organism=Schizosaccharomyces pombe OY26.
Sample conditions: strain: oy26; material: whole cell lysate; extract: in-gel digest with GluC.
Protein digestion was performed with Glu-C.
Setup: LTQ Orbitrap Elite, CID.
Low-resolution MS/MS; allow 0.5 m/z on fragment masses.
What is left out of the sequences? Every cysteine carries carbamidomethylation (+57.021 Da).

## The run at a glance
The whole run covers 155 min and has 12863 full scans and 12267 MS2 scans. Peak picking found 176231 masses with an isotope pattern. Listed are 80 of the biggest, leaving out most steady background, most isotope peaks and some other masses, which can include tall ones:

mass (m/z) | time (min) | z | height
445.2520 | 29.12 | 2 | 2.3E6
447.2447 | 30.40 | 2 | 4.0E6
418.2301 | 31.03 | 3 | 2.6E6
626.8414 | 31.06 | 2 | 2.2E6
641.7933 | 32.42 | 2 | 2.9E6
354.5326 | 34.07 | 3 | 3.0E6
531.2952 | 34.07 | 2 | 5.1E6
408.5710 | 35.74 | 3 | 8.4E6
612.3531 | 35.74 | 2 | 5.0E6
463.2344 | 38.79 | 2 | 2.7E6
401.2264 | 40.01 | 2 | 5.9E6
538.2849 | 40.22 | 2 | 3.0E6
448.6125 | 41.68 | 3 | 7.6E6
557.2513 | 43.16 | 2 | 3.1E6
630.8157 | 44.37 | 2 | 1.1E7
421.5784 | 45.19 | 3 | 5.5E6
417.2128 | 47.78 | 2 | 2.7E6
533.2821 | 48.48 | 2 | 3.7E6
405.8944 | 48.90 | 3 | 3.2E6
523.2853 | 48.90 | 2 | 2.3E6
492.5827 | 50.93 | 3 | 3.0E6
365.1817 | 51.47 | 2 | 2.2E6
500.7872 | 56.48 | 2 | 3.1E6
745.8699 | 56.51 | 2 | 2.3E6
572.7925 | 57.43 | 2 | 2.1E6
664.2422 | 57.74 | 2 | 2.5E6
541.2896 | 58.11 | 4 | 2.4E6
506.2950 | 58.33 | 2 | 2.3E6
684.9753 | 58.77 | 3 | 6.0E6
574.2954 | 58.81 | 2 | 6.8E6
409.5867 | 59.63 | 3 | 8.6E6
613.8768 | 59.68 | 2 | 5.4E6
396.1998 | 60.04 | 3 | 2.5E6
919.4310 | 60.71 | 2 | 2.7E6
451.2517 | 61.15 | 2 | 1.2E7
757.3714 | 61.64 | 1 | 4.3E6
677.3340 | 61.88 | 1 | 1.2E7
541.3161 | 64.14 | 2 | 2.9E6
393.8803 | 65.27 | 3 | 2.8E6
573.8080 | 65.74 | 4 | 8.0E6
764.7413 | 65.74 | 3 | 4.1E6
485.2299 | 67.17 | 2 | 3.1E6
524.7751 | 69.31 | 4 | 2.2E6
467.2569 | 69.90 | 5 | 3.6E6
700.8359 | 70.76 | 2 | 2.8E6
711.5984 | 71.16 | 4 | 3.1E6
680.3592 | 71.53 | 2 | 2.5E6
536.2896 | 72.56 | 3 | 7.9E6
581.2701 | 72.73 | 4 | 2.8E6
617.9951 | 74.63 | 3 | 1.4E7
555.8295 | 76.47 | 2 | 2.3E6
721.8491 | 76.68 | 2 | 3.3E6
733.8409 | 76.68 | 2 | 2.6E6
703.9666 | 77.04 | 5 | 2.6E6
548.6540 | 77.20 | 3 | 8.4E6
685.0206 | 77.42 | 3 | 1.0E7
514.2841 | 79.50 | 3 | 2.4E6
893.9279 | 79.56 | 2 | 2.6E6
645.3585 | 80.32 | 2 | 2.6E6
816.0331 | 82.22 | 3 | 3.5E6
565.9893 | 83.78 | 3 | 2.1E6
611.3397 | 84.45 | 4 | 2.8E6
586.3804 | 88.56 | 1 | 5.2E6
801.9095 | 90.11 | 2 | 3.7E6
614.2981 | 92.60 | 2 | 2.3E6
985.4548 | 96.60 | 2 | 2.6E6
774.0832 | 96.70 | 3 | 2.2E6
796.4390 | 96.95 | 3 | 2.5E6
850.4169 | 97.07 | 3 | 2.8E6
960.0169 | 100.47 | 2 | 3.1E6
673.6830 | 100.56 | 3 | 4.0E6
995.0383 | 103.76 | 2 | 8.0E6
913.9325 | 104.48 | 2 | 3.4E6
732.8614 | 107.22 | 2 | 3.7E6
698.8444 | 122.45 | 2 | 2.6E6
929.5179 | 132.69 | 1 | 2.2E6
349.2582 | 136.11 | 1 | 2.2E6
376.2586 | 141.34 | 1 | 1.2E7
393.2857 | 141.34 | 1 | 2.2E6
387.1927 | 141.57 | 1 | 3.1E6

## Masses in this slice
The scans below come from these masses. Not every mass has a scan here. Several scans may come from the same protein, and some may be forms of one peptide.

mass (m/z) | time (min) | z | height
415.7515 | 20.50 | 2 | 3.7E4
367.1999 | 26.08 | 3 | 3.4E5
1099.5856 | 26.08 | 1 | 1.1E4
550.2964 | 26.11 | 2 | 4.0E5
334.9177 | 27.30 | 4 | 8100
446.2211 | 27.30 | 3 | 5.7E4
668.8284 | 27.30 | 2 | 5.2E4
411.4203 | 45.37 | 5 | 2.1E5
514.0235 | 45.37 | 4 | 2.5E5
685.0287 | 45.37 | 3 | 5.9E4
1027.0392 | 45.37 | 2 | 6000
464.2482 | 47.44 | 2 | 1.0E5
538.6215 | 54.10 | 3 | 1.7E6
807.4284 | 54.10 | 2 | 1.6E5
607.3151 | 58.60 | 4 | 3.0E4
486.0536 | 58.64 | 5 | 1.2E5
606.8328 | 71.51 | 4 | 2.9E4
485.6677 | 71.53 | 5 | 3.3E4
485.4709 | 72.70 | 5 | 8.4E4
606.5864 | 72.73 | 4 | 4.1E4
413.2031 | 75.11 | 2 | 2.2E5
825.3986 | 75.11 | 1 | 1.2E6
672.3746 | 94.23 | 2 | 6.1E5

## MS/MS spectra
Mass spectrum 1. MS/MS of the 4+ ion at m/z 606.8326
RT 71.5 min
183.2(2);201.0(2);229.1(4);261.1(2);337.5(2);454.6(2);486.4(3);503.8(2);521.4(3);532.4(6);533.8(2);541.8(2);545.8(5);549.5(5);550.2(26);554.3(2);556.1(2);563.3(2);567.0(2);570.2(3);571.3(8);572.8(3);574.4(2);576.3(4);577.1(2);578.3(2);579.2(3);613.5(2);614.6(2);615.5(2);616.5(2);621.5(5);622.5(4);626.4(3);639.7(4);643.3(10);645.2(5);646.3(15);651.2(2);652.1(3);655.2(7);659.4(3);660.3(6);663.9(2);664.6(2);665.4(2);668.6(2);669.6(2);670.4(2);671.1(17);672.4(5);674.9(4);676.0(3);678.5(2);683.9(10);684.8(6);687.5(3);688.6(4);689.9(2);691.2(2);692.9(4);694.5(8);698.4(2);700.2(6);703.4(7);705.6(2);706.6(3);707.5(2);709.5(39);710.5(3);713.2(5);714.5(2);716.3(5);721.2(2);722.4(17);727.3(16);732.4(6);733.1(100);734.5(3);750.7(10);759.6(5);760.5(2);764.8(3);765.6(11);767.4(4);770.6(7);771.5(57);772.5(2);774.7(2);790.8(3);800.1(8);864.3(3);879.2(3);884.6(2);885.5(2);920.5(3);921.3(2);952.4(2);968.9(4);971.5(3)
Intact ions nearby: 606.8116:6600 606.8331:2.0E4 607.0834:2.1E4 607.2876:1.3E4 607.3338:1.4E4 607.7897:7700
Putative peptide: LDAN(deam)GILKVTAVEKTTGRSAHIE - strong, 90%
Peak identities: b(2) 229.1; y(10)²⁺ 550.2; y(20)³⁺ 709.5; b(21)³⁺ 722.4; b(14)²⁺ 727.3; y(21)³⁺ 733.1; y(14)²⁺ 750.7; y(22)³⁺ 771.5; y(9) 971.5

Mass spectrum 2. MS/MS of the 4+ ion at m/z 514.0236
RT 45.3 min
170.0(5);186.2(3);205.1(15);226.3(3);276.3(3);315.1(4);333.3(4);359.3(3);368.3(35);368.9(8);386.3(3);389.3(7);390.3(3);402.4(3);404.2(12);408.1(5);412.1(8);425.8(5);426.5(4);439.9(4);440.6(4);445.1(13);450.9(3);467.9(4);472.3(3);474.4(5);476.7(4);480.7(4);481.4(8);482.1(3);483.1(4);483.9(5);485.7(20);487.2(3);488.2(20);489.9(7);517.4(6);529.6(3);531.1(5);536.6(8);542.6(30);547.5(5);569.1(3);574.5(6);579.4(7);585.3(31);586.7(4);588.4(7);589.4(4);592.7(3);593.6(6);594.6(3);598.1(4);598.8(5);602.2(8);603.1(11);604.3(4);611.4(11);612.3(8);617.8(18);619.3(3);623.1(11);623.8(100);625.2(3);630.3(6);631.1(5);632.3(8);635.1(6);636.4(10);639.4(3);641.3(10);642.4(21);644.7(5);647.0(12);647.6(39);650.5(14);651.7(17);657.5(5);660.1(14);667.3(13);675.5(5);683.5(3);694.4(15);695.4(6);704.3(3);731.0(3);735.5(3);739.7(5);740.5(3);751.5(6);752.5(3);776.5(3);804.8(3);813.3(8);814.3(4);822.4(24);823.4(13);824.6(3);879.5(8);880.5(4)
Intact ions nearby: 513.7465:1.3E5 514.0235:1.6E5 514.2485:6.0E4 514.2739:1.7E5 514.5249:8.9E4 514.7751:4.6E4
Putative peptide: NADKFKQQDKDFAKKLE - very strong, 99%
Peak identities: y(6)²⁺ 368.3; y(3) 389.3; y(4) 517.4; y(13)³⁺ 542.6; y(14)³⁺ 585.3; y(5) 588.4; y(10)²⁺ 611.4; y(15)³⁺ 623.8; b(16)³⁺ 636.4; b(11)²⁺ 660.1; b(6) 704.3; y(6) 735.5

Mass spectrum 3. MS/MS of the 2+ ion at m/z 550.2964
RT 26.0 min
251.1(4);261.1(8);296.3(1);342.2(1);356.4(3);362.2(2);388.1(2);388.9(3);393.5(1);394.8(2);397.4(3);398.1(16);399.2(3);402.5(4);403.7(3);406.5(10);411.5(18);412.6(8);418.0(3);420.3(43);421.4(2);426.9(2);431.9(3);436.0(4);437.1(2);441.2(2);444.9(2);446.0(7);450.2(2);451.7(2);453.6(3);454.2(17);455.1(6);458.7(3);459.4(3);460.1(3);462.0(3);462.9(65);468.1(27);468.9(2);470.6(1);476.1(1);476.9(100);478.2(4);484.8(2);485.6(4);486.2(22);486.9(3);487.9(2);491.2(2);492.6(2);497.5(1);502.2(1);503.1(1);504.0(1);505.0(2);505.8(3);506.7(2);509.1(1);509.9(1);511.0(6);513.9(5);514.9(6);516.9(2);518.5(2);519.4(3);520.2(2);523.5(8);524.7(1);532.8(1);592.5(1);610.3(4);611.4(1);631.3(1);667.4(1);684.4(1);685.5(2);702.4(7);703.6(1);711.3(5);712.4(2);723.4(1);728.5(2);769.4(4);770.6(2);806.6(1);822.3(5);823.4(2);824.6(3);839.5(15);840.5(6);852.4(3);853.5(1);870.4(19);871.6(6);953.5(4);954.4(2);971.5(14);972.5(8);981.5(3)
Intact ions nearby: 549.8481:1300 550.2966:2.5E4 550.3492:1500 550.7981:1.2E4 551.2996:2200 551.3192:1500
Putative peptide: KTTGRSAHIE - very strong, 99%
Peak identities: y(2) 261.1; b(4) 388.1; y(3) 398.1; y(3) iso1 399.2; b(8)²⁺ 420.3; b(9)²⁺ 476.9; y(9)²⁺ 486.2; b(7) 702.4; b(7) iso1 703.6; y(7) 769.4; y(7) iso1 770.6; b(8)-NH3 822.3; b(8)-NH3 iso1 823.4; b(8) 839.5; b(8) iso1 840.5; y(8)-H2O 852.4; y(8)-H2O iso1 853.5; y(8) 870.4; y(9)-H2O 953.5; y(9) 971.5; y(9) iso1 972.5

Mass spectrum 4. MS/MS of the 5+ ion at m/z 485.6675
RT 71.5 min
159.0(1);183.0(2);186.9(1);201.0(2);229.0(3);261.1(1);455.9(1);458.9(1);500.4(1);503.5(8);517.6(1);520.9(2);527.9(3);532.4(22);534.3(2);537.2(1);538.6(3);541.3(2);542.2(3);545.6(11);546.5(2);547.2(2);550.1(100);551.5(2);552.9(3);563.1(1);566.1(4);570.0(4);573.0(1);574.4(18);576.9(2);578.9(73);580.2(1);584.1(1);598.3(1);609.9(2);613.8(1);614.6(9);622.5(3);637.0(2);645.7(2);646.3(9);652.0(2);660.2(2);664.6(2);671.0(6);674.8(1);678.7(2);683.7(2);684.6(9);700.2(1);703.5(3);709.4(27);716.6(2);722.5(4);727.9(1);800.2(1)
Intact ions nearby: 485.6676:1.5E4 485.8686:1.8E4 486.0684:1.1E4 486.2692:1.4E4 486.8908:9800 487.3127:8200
Putative peptide: LDAN(deam)GILKVTAVEKTTGRSAHIE - weak, 45% or something else - weak, 55%
Peak identities: b(2) 229.0; y(12)²⁺ 664.6; y(20)³⁺ 709.4

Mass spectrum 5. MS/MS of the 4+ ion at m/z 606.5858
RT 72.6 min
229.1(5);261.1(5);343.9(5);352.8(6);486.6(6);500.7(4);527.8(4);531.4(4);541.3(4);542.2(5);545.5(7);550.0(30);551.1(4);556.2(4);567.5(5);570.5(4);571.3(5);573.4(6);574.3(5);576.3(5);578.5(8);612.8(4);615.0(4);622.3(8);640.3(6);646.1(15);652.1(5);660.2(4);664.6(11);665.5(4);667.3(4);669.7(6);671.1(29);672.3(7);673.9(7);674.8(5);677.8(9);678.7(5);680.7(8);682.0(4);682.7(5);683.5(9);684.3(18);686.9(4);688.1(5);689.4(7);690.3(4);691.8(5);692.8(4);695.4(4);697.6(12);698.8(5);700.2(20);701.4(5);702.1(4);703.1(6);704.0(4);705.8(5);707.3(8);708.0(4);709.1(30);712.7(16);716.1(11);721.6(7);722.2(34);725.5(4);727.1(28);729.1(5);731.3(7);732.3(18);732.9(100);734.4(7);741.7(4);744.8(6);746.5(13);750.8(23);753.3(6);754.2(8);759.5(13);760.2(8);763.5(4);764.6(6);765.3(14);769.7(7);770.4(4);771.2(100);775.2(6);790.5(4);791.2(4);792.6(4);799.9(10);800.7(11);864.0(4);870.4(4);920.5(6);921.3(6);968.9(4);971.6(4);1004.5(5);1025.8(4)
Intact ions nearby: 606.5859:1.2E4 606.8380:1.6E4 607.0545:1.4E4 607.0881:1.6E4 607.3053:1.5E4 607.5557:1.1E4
Against scan 1, this peptide measures about 0.99 Da lighter. Shared peaks include scan 1's b(2), b(14)²⁺, b(21)³⁺, y(14)²⁺, y(20)³⁺ and y(22)³⁺.
Putative peptide: LDANGILKVTAVEKTTGRSAHIE - very strong, 99%
Peak identities: b(2) 229.1; y(2) 261.1; y(5) 556.2; y(12)²⁺ 664.6; y(19)³⁺ 671.1; b(7) 697.6; y(13)²⁺ 700.2; y(20)³⁺ 709.1; b(21)³⁺ 722.2; b(14)²⁺ 727.1; y(14)²⁺ 750.8; b(22)³⁺ 759.5; y(22)³⁺ 771.2; y(15)²⁺ 799.9; y(8) 870.4

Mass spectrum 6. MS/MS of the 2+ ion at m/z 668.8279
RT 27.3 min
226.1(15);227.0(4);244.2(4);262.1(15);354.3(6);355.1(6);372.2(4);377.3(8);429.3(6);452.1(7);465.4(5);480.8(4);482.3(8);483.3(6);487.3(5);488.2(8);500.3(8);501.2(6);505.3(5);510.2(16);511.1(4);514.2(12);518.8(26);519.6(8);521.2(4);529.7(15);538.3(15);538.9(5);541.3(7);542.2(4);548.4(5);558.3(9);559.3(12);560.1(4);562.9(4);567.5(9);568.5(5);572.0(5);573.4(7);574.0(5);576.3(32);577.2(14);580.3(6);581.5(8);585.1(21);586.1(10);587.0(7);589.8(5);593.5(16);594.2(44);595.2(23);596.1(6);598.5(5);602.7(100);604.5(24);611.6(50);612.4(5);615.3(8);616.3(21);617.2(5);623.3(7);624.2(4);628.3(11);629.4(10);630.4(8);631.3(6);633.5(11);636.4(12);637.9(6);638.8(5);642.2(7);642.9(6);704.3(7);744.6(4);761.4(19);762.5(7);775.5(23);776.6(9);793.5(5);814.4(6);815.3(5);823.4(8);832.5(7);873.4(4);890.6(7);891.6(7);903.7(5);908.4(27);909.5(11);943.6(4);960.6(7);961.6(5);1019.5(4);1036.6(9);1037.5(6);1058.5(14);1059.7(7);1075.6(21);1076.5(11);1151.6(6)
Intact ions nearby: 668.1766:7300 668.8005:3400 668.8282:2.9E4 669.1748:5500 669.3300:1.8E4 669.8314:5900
Putative peptide: NADKFKQQDKD - very strong, 99%
Peak identities: y(2)-H2O 244.2; y(2) 262.1; y(3) 377.3; b(4) 429.3; y(4)-H2O 487.3; y(4)-NH3 488.2; y(4) 505.3; y(8)²⁺ 518.8; b(9)²⁺ 538.3; a(5) 548.4; b(5)-H2O 558.3; b(5)-NH3 559.3; b(5)-NH3 iso1 560.1; y(9)-H2O²⁺ 567.5; b(5) 576.3; b(5) iso1 577.2; b(10)²⁺ or y(10)-H2O²⁺ 602.7; y(10)²⁺ 611.6; y(5)-H2O 615.3; y(5)-NH3 616.3; y(5)-NH3 iso1 617.2; y(5) 633.5; b(6) 704.3; y(6) 761.4; y(6) iso1 762.5; b(7)-H2O 814.4; b(7) 832.5; y(7) 908.4; y(7) iso1 909.5; b(8) 960.6; b(8) iso1 961.6; y(8)-NH3 1019.5; y(8) 1036.6; y(8) iso1 1037.5; b(9)-NH3 1058.5; b(9) 1075.6; b(9) iso1 1076.5; y(9) 1151.6

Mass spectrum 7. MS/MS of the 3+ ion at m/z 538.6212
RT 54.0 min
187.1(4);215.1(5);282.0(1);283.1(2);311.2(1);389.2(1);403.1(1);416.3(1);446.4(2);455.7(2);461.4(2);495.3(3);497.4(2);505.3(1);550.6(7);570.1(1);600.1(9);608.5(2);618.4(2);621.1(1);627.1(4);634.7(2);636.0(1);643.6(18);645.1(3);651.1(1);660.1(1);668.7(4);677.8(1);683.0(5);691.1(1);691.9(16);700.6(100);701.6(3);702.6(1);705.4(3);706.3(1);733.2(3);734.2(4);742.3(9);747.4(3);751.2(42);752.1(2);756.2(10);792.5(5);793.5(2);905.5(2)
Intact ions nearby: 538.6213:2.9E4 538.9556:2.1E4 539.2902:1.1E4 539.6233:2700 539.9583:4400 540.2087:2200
Putative peptide: ITNSVGHLSSTKIQE - very strong, 99%
Peak identities: a(2) 187.1; b(2) 215.1; y(10)²⁺ 550.6; y(11)²⁺ 600.1; y(12)²⁺ 643.6; y(13)²⁺ 700.6; y(6) 705.4; y(6) iso1 706.3; b(14)²⁺ 734.2; y(14)-H2O²⁺ or y(14)-NH3²⁺ 742.3; y(14)²⁺ 751.2; y(7) 792.5; y(7) iso1 793.5; y(8) 905.5

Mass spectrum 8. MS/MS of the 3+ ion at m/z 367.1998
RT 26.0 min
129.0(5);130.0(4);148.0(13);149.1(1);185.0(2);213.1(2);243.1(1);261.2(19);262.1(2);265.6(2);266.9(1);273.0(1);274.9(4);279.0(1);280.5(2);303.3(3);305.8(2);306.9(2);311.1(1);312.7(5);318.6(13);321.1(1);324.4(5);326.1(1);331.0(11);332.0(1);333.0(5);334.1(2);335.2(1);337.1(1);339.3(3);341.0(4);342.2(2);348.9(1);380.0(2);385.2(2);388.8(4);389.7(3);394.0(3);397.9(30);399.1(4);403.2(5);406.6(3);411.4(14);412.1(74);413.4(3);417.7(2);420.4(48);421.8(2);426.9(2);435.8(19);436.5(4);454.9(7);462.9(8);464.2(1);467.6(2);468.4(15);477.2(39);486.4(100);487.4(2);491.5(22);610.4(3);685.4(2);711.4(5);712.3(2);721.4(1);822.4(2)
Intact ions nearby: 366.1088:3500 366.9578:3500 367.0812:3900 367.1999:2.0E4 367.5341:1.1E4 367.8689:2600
The same neutral mass as scan 3, in a different charge state and at about the same time. Recurring here: scan 3's b(8)²⁺, b(9)²⁺, y(2), y(3) and y(9)²⁺.
Putative peptide: KTTGRSAHIE - very strong, 99%
Peak identities: y(1) 148.0; y(2) 261.2; y(9)-H2O³⁺ or b(9)³⁺ 318.6; b(3) 331.0; y(3) 397.9; y(3) iso1 399.1; b(8)-H2O²⁺ 411.4; b(8)²⁺ 420.4; y(8)²⁺ 435.8; b(9)²⁺ 477.2; y(9)²⁺ 486.4

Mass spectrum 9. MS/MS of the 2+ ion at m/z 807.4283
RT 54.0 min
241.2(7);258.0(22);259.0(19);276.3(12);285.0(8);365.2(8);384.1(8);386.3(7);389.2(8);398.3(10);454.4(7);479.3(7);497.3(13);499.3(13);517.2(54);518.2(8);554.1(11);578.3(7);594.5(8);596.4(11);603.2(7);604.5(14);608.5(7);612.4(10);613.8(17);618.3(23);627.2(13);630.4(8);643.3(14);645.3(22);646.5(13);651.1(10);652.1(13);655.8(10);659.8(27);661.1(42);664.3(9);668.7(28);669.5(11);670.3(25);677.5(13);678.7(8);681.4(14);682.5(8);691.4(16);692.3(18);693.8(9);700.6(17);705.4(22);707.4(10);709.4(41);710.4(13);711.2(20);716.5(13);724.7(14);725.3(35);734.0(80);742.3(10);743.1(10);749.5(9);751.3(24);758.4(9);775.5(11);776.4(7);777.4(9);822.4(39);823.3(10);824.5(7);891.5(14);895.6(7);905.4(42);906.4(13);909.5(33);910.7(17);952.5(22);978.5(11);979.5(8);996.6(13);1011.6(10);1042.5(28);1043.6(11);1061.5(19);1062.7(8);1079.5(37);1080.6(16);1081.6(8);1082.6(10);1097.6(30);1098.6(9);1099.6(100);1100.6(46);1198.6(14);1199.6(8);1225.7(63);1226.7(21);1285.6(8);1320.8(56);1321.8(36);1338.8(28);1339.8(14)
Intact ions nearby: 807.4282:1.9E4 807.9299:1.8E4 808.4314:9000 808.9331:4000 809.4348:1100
Same neutral mass as scan 7, at another charge and at about the same time. Recurring here: scan 7's b(14)²⁺, y(6), y(8), y(12)²⁺ and y(13)²⁺.
Putative peptide: ITNSVGHLSSTKIQE - very strong, 99%
Peak identities: y(2) 276.3; y(3) 389.2; b(4)-H2O 398.3; b(5)-H2O 497.3; y(4)-H2O 499.3; y(4) 517.2; y(4) iso1 518.2; y(5) 618.3; y(12)²⁺ 643.3; a(7) 681.4; b(7)-H2O 691.4; b(7)-NH3 692.3; y(13)²⁺ 700.6; y(6) 705.4; b(7) 709.4; b(7) iso1 710.4; b(14)²⁺ 734.0; b(8) 822.4; b(8) iso1 823.3; b(9)-H2O 891.5; y(8) 905.4; y(8) iso1 906.4; b(9) 909.5; b(9) iso1 910.7; b(10)-H2O 978.5; b(10) 996.6; y(9) 1042.5; y(9) iso1 1043.6; b(11)-H2O 1079.5; b(11)-H2O iso1 1080.6; y(10)-NH3 1082.6; b(11) 1097.6; b(11) iso1 1098.6; y(10) 1099.6; y(10) iso1 1100.6; y(11) 1198.6; y(11) iso1 1199.6; b(12) 1225.7; b(12) iso1 1226.7; y(12) 1285.6; b(13)-H2O 1320.8; b(13)-H2O iso1 1321.8; b(13) 1338.8; b(13) iso1 1339.8

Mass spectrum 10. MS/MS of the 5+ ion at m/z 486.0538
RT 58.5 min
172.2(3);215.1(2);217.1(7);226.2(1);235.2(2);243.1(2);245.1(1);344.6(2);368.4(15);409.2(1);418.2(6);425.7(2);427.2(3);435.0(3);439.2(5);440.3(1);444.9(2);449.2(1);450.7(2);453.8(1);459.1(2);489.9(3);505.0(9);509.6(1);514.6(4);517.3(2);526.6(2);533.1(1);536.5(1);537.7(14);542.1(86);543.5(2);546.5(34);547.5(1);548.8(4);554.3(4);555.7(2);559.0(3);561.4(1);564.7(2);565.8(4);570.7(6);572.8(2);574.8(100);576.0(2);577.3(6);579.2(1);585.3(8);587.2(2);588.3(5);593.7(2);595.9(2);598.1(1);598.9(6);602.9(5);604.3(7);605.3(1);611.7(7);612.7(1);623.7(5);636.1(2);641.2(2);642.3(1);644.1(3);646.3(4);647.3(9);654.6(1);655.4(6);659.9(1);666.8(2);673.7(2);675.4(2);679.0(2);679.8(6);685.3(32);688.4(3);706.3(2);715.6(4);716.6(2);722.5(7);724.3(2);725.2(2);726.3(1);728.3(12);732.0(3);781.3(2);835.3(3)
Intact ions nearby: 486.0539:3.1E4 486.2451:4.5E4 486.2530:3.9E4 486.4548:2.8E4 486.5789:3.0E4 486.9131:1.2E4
Putative peptide: MIENADKFKQQDKDFAKKLE - very strong, 99%
Peak identities: a(2) 217.1; y(6)²⁺ 368.4; y(5) 588.3; y(16)³⁺ 647.3; y(17)³⁺ 685.3; y(18)³⁺ 728.3

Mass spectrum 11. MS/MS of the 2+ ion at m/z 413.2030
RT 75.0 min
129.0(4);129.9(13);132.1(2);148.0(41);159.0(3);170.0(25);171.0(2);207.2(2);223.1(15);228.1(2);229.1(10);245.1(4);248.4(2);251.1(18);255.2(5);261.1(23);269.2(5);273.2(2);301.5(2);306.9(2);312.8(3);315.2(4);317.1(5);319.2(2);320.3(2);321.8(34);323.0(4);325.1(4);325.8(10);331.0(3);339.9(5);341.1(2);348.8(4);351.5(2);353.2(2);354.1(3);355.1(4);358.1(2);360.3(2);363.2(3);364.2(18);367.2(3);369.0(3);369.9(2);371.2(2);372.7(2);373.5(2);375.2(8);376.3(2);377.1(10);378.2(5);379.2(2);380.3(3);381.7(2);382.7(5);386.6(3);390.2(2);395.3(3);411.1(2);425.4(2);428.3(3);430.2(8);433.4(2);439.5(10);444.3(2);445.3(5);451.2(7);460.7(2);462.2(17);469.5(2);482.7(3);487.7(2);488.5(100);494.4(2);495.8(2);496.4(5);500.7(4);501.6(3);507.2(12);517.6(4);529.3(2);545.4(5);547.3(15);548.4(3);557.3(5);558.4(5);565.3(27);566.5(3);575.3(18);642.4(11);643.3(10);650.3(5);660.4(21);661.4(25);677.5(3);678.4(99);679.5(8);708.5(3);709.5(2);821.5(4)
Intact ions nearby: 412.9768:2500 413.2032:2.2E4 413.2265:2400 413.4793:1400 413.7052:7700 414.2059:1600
Putative peptide: SYISNIE - very strong, 99%
Peak identities: y(1) 148.0; a(2) 223.1; b(2) 251.1; y(2) 261.1; b(3) 364.2; y(3) 375.2; y(3) iso1 376.3; b(4) 451.2; y(4) 462.2; b(5)-H2O 547.3; b(5)-H2O iso1 548.4; y(5)-H2O 557.3; b(5) 565.3; b(5) iso1 566.5; y(5) 575.3; b(6)-H2O 660.4; b(6) 678.4; b(6) iso1 679.5

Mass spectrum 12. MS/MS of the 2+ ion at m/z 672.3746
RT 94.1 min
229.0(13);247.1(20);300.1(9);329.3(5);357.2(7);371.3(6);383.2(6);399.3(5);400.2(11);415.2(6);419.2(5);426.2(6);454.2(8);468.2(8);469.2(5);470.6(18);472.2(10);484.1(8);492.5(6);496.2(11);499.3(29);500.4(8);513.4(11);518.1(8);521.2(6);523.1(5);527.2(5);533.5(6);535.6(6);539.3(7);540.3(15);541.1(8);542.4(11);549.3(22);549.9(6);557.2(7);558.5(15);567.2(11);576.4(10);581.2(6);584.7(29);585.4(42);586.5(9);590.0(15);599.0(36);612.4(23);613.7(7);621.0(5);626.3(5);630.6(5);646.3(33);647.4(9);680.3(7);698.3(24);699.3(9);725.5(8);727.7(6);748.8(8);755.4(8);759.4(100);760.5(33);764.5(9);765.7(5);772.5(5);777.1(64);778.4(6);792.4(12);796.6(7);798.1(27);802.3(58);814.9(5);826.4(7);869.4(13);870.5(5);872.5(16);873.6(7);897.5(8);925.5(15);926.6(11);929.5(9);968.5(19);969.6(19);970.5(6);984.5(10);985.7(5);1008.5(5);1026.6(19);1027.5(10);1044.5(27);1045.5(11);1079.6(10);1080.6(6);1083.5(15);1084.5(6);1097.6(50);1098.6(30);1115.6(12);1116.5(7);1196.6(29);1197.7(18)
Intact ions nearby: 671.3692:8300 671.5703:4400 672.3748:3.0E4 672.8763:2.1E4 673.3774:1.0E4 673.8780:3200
Putative peptide: LDAN(deam)GILKVTAVE - very strong, 99%
Peak identities: b(2) 229.0; y(2) 247.1; b(3) 300.1; b(4) 415.2; y(4) 419.2; b(5)-H2O 454.2; b(5) 472.2; b(11)²⁺ or y(11)-H2O²⁺ 549.3; a(6) 557.2; y(11)²⁺ 558.5; b(6)-H2O 567.2; b(6) 585.4; b(6) iso1 586.5; b(12)²⁺ 599.0; y(6) 646.3; y(6) iso1 647.4; b(7)-H2O 680.3; b(7) 698.3; b(7) iso1 699.3; y(7) 759.4; y(7) iso1 760.5; b(8) 826.4; y(8) 872.5; y(8) iso1 873.6; a(9) 897.5; b(9) 925.5; b(9) iso1 926.6; y(9) 929.5; b(10)-H2O 1008.5; b(10) 1026.6; y(10) 1044.5; y(10) iso1 1045.5; b(11)-H2O 1079.6; b(11) 1097.6; y(11) 1115.6; y(11) iso1 1116.5; b(12) 1196.6; b(12) iso1 1197.7

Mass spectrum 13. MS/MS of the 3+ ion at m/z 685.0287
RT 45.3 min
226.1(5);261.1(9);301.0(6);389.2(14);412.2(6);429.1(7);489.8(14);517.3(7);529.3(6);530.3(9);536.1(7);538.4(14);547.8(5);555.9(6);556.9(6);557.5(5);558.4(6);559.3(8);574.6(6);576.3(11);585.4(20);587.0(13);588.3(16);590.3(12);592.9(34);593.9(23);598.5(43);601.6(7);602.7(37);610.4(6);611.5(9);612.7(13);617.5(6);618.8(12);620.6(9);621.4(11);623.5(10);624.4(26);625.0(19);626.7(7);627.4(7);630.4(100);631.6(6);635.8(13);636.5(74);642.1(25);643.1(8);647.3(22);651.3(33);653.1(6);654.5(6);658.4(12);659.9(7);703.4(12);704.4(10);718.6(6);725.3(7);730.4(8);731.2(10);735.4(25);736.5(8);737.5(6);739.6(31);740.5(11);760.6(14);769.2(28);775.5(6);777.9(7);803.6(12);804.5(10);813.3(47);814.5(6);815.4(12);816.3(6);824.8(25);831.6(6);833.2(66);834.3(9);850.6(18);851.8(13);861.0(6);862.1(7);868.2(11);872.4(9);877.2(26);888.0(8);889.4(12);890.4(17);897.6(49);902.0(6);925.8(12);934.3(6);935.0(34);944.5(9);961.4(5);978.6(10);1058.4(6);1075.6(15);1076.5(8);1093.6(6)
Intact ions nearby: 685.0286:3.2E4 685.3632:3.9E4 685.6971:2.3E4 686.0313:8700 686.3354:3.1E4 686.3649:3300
The same neutral mass as scan 2, in a different charge state and at about the same time. Recurring here: that scan's b(11)²⁺, y(3), y(4), y(5), y(6), y(10)²⁺ and y(15)³⁺.
Putative peptide: NADKFKQQDKDFAKKLE - very strong, 99%
Peak identities: y(2) 261.1; b(3) 301.0; y(3) 389.2; b(4)-NH3 412.2; b(4) 429.1; y(8)²⁺ 489.8; y(4) 517.3; b(9)²⁺ or y(9)-H2O²⁺ 538.4; b(5)-H2O 558.4; b(5)-NH3 559.3; b(5) 576.3; y(5) 588.3; b(15)³⁺ 598.5; b(10)²⁺ 602.7; y(10)²⁺ 611.5; y(15)³⁺ 623.5; y(16)³⁺ 647.3; b(11)²⁺ 659.9; y(6) 735.4; y(6) iso1 736.5; y(12)²⁺ 739.6; b(13)²⁺ 769.2; y(13)²⁺ 813.3; b(7)-NH3 815.4; b(7)-NH3 iso1 816.3; b(14)²⁺ 833.2; y(7) 850.6; y(14)²⁺ 877.2; y(8) 978.6; b(9) 1075.6; b(9) iso1 1076.5; y(9) 1093.6

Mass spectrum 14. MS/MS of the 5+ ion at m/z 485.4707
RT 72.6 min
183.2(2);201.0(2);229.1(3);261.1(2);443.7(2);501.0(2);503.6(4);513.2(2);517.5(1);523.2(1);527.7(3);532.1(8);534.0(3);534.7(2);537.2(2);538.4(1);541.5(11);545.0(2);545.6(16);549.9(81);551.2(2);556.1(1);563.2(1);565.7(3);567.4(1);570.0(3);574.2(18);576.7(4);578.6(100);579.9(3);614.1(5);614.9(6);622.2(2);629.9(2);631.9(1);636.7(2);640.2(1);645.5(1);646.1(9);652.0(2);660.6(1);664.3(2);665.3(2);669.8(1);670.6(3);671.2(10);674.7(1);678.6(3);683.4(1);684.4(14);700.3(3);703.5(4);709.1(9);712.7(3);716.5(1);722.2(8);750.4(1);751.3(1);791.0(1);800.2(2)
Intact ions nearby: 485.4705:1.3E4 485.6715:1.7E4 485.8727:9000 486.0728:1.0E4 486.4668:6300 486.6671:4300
The same neutral mass as scan 5, at another charge and at about the same time. Recurring here: that scan's b(2), b(21)³⁺, y(15)²⁺, y(19)³⁺ and y(20)³⁺.
Putative peptide: LDANGILKVTAVEKTTGRSAHIE - very strong, 99%
Peak identities: b(2) 229.1; y(11)²⁺ 614.9; y(18)-H2O³⁺ or y(18)-NH3³⁺ 646.1; y(19)³⁺ 671.2; y(20)³⁺ 709.1; b(21)³⁺ 722.2; y(15)²⁺ 800.2

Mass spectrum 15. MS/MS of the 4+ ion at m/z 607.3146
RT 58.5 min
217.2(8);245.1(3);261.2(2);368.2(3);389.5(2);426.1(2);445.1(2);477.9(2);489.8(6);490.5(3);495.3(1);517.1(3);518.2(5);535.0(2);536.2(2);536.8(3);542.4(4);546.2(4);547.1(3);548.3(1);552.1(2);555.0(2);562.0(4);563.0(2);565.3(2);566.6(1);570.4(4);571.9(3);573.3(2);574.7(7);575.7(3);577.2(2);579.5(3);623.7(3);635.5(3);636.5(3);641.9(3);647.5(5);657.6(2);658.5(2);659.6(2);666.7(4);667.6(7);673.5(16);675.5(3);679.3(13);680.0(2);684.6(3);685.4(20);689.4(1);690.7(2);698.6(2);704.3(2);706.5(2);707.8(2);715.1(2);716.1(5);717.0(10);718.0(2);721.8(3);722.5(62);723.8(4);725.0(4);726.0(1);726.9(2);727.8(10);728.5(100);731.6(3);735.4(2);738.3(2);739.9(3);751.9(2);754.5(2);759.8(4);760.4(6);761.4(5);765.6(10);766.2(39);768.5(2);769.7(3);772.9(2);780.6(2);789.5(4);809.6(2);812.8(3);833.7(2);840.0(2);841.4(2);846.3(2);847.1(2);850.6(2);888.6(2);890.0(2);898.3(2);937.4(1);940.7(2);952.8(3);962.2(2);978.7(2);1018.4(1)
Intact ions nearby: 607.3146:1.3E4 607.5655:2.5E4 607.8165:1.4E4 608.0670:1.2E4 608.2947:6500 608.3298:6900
Against scan 13, this peptide measures about 373.17 Da heavier. The peaks in common include scan 13's y(2), y(6) and y(8).
Putative peptide: MIENADKFKQQDKDFAKKLE - very strong, 99%
Peak identities: a(2) 217.2; b(2) 245.1; y(2) 261.2; y(11)²⁺ 675.5; y(17)-H2O³⁺ 679.3; y(17)³⁺ 685.4; y(18)³⁺ 728.5; y(6) 735.4; y(8) 978.7

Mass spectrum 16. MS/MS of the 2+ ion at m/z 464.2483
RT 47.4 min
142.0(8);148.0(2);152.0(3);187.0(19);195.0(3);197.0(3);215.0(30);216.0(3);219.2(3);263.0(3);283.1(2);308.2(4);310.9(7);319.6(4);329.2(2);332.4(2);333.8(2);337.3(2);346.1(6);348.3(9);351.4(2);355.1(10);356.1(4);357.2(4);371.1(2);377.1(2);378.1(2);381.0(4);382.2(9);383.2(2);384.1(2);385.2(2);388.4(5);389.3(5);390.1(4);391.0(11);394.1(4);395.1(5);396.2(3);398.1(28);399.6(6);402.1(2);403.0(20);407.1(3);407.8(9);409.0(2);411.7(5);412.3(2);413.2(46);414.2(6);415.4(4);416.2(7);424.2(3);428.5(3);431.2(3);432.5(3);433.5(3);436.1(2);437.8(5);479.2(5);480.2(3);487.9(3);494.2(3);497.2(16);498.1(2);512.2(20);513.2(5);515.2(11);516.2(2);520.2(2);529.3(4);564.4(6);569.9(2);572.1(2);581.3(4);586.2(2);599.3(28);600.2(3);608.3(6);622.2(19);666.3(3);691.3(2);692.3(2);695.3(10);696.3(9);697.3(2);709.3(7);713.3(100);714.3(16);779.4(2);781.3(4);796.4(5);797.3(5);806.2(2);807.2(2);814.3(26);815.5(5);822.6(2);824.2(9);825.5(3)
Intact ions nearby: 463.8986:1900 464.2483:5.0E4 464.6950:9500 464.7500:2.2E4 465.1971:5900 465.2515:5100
Against scan 7, the neutral mass is about 686.36 Da lighter. Recurring here: scan 7's b(2). Shifted by that mass, divided by the ion's charge: that scan's y(8) to 219.2 (y(2) here), y(14)²⁺ to 407.8 (y(8)²⁺ here).
Putative peptide: ITNSVGHLS - very strong, 99%
Peak identities: a(2) 187.0; b(2)-H2O 197.0; b(2) 215.0; y(2) 219.2; b(3) 329.2; y(7)-H2O²⁺ 348.3; b(7)²⁺ 355.1; y(3) 356.1; y(4)-H2O 395.1; b(4)-H2O 398.1; y(8)²⁺ 407.8; y(4) 413.2; y(4) iso1 414.2; b(4) 416.2; y(5)-H2O 494.2; b(5)-H2O 497.2; b(5)-H2O iso1 498.1; y(5) 512.2; y(5) iso1 513.2; b(5) 515.2; b(5) iso1 516.2; y(6)-H2O 581.3; y(6) 599.3; y(6) iso1 600.2; y(7)-H2O 695.3; b(7) 709.3; y(7) 713.3; y(7) iso1 714.3; y(8)-H2O 796.4; y(8) 814.3; y(8) iso1 815.5

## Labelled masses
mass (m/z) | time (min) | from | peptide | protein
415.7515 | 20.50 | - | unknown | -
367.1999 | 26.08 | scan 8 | KTTGRSAHIE | sks2
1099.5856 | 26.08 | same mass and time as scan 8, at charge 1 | KTTGRSAHIE | sks2
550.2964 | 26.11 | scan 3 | KTTGRSAHIE | sks2
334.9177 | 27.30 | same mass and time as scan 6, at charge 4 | NADKFKQQDKD | sks2
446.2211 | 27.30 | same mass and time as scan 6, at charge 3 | NADKFKQQDKD | sks2
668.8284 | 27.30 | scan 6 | NADKFKQQDKD | sks2
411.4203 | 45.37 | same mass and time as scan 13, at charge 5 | NADKFKQQDKDFAKKLE | sks2
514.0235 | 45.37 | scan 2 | NADKFKQQDKDFAKKLE | sks2
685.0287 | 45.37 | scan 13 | NADKFKQQDKDFAKKLE | sks2
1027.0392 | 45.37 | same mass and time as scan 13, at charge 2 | NADKFKQQDKDFAKKLE | sks2
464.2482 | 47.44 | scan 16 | ITNSVGHLS | sks2
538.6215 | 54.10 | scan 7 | ITNSVGHLSSTKIQE | sks2
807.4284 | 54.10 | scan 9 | ITNSVGHLSSTKIQE | sks2
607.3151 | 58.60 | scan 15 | MIENADKFKQQDKDFAKKLE | sks2
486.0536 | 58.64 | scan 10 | MIENADKFKQQDKDFAKKLE | sks2
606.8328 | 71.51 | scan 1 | LDAN(deam)GILKVTAVEKTTGRSAHIE | sks2
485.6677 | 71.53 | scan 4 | LDAN(deam)GILKVTAVEKTTGRSAHIE (only a guess) | sks2, if the peptide is right
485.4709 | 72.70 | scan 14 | LDANGILKVTAVEKTTGRSAHIE | sks2
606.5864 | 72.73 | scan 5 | LDANGILKVTAVEKTTGRSAHIE | sks2
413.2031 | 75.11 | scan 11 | SYISNIE | sks2
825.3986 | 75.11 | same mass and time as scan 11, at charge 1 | SYISNIE | sks2
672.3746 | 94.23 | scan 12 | LDAN(deam)GILKVTAVE | sks2

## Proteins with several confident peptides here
- Scans 1, 2, 3, 5, 6, 7, 8, 9, 10, 11, 12, 13, 14, 15 and 16: 9 peptides of Ribosome-associated molecular chaperone sks2 (sks2, Q10284). These scans cover residues 483-540 and 547-553 of its 613 residues. Scan 4 may belong here too.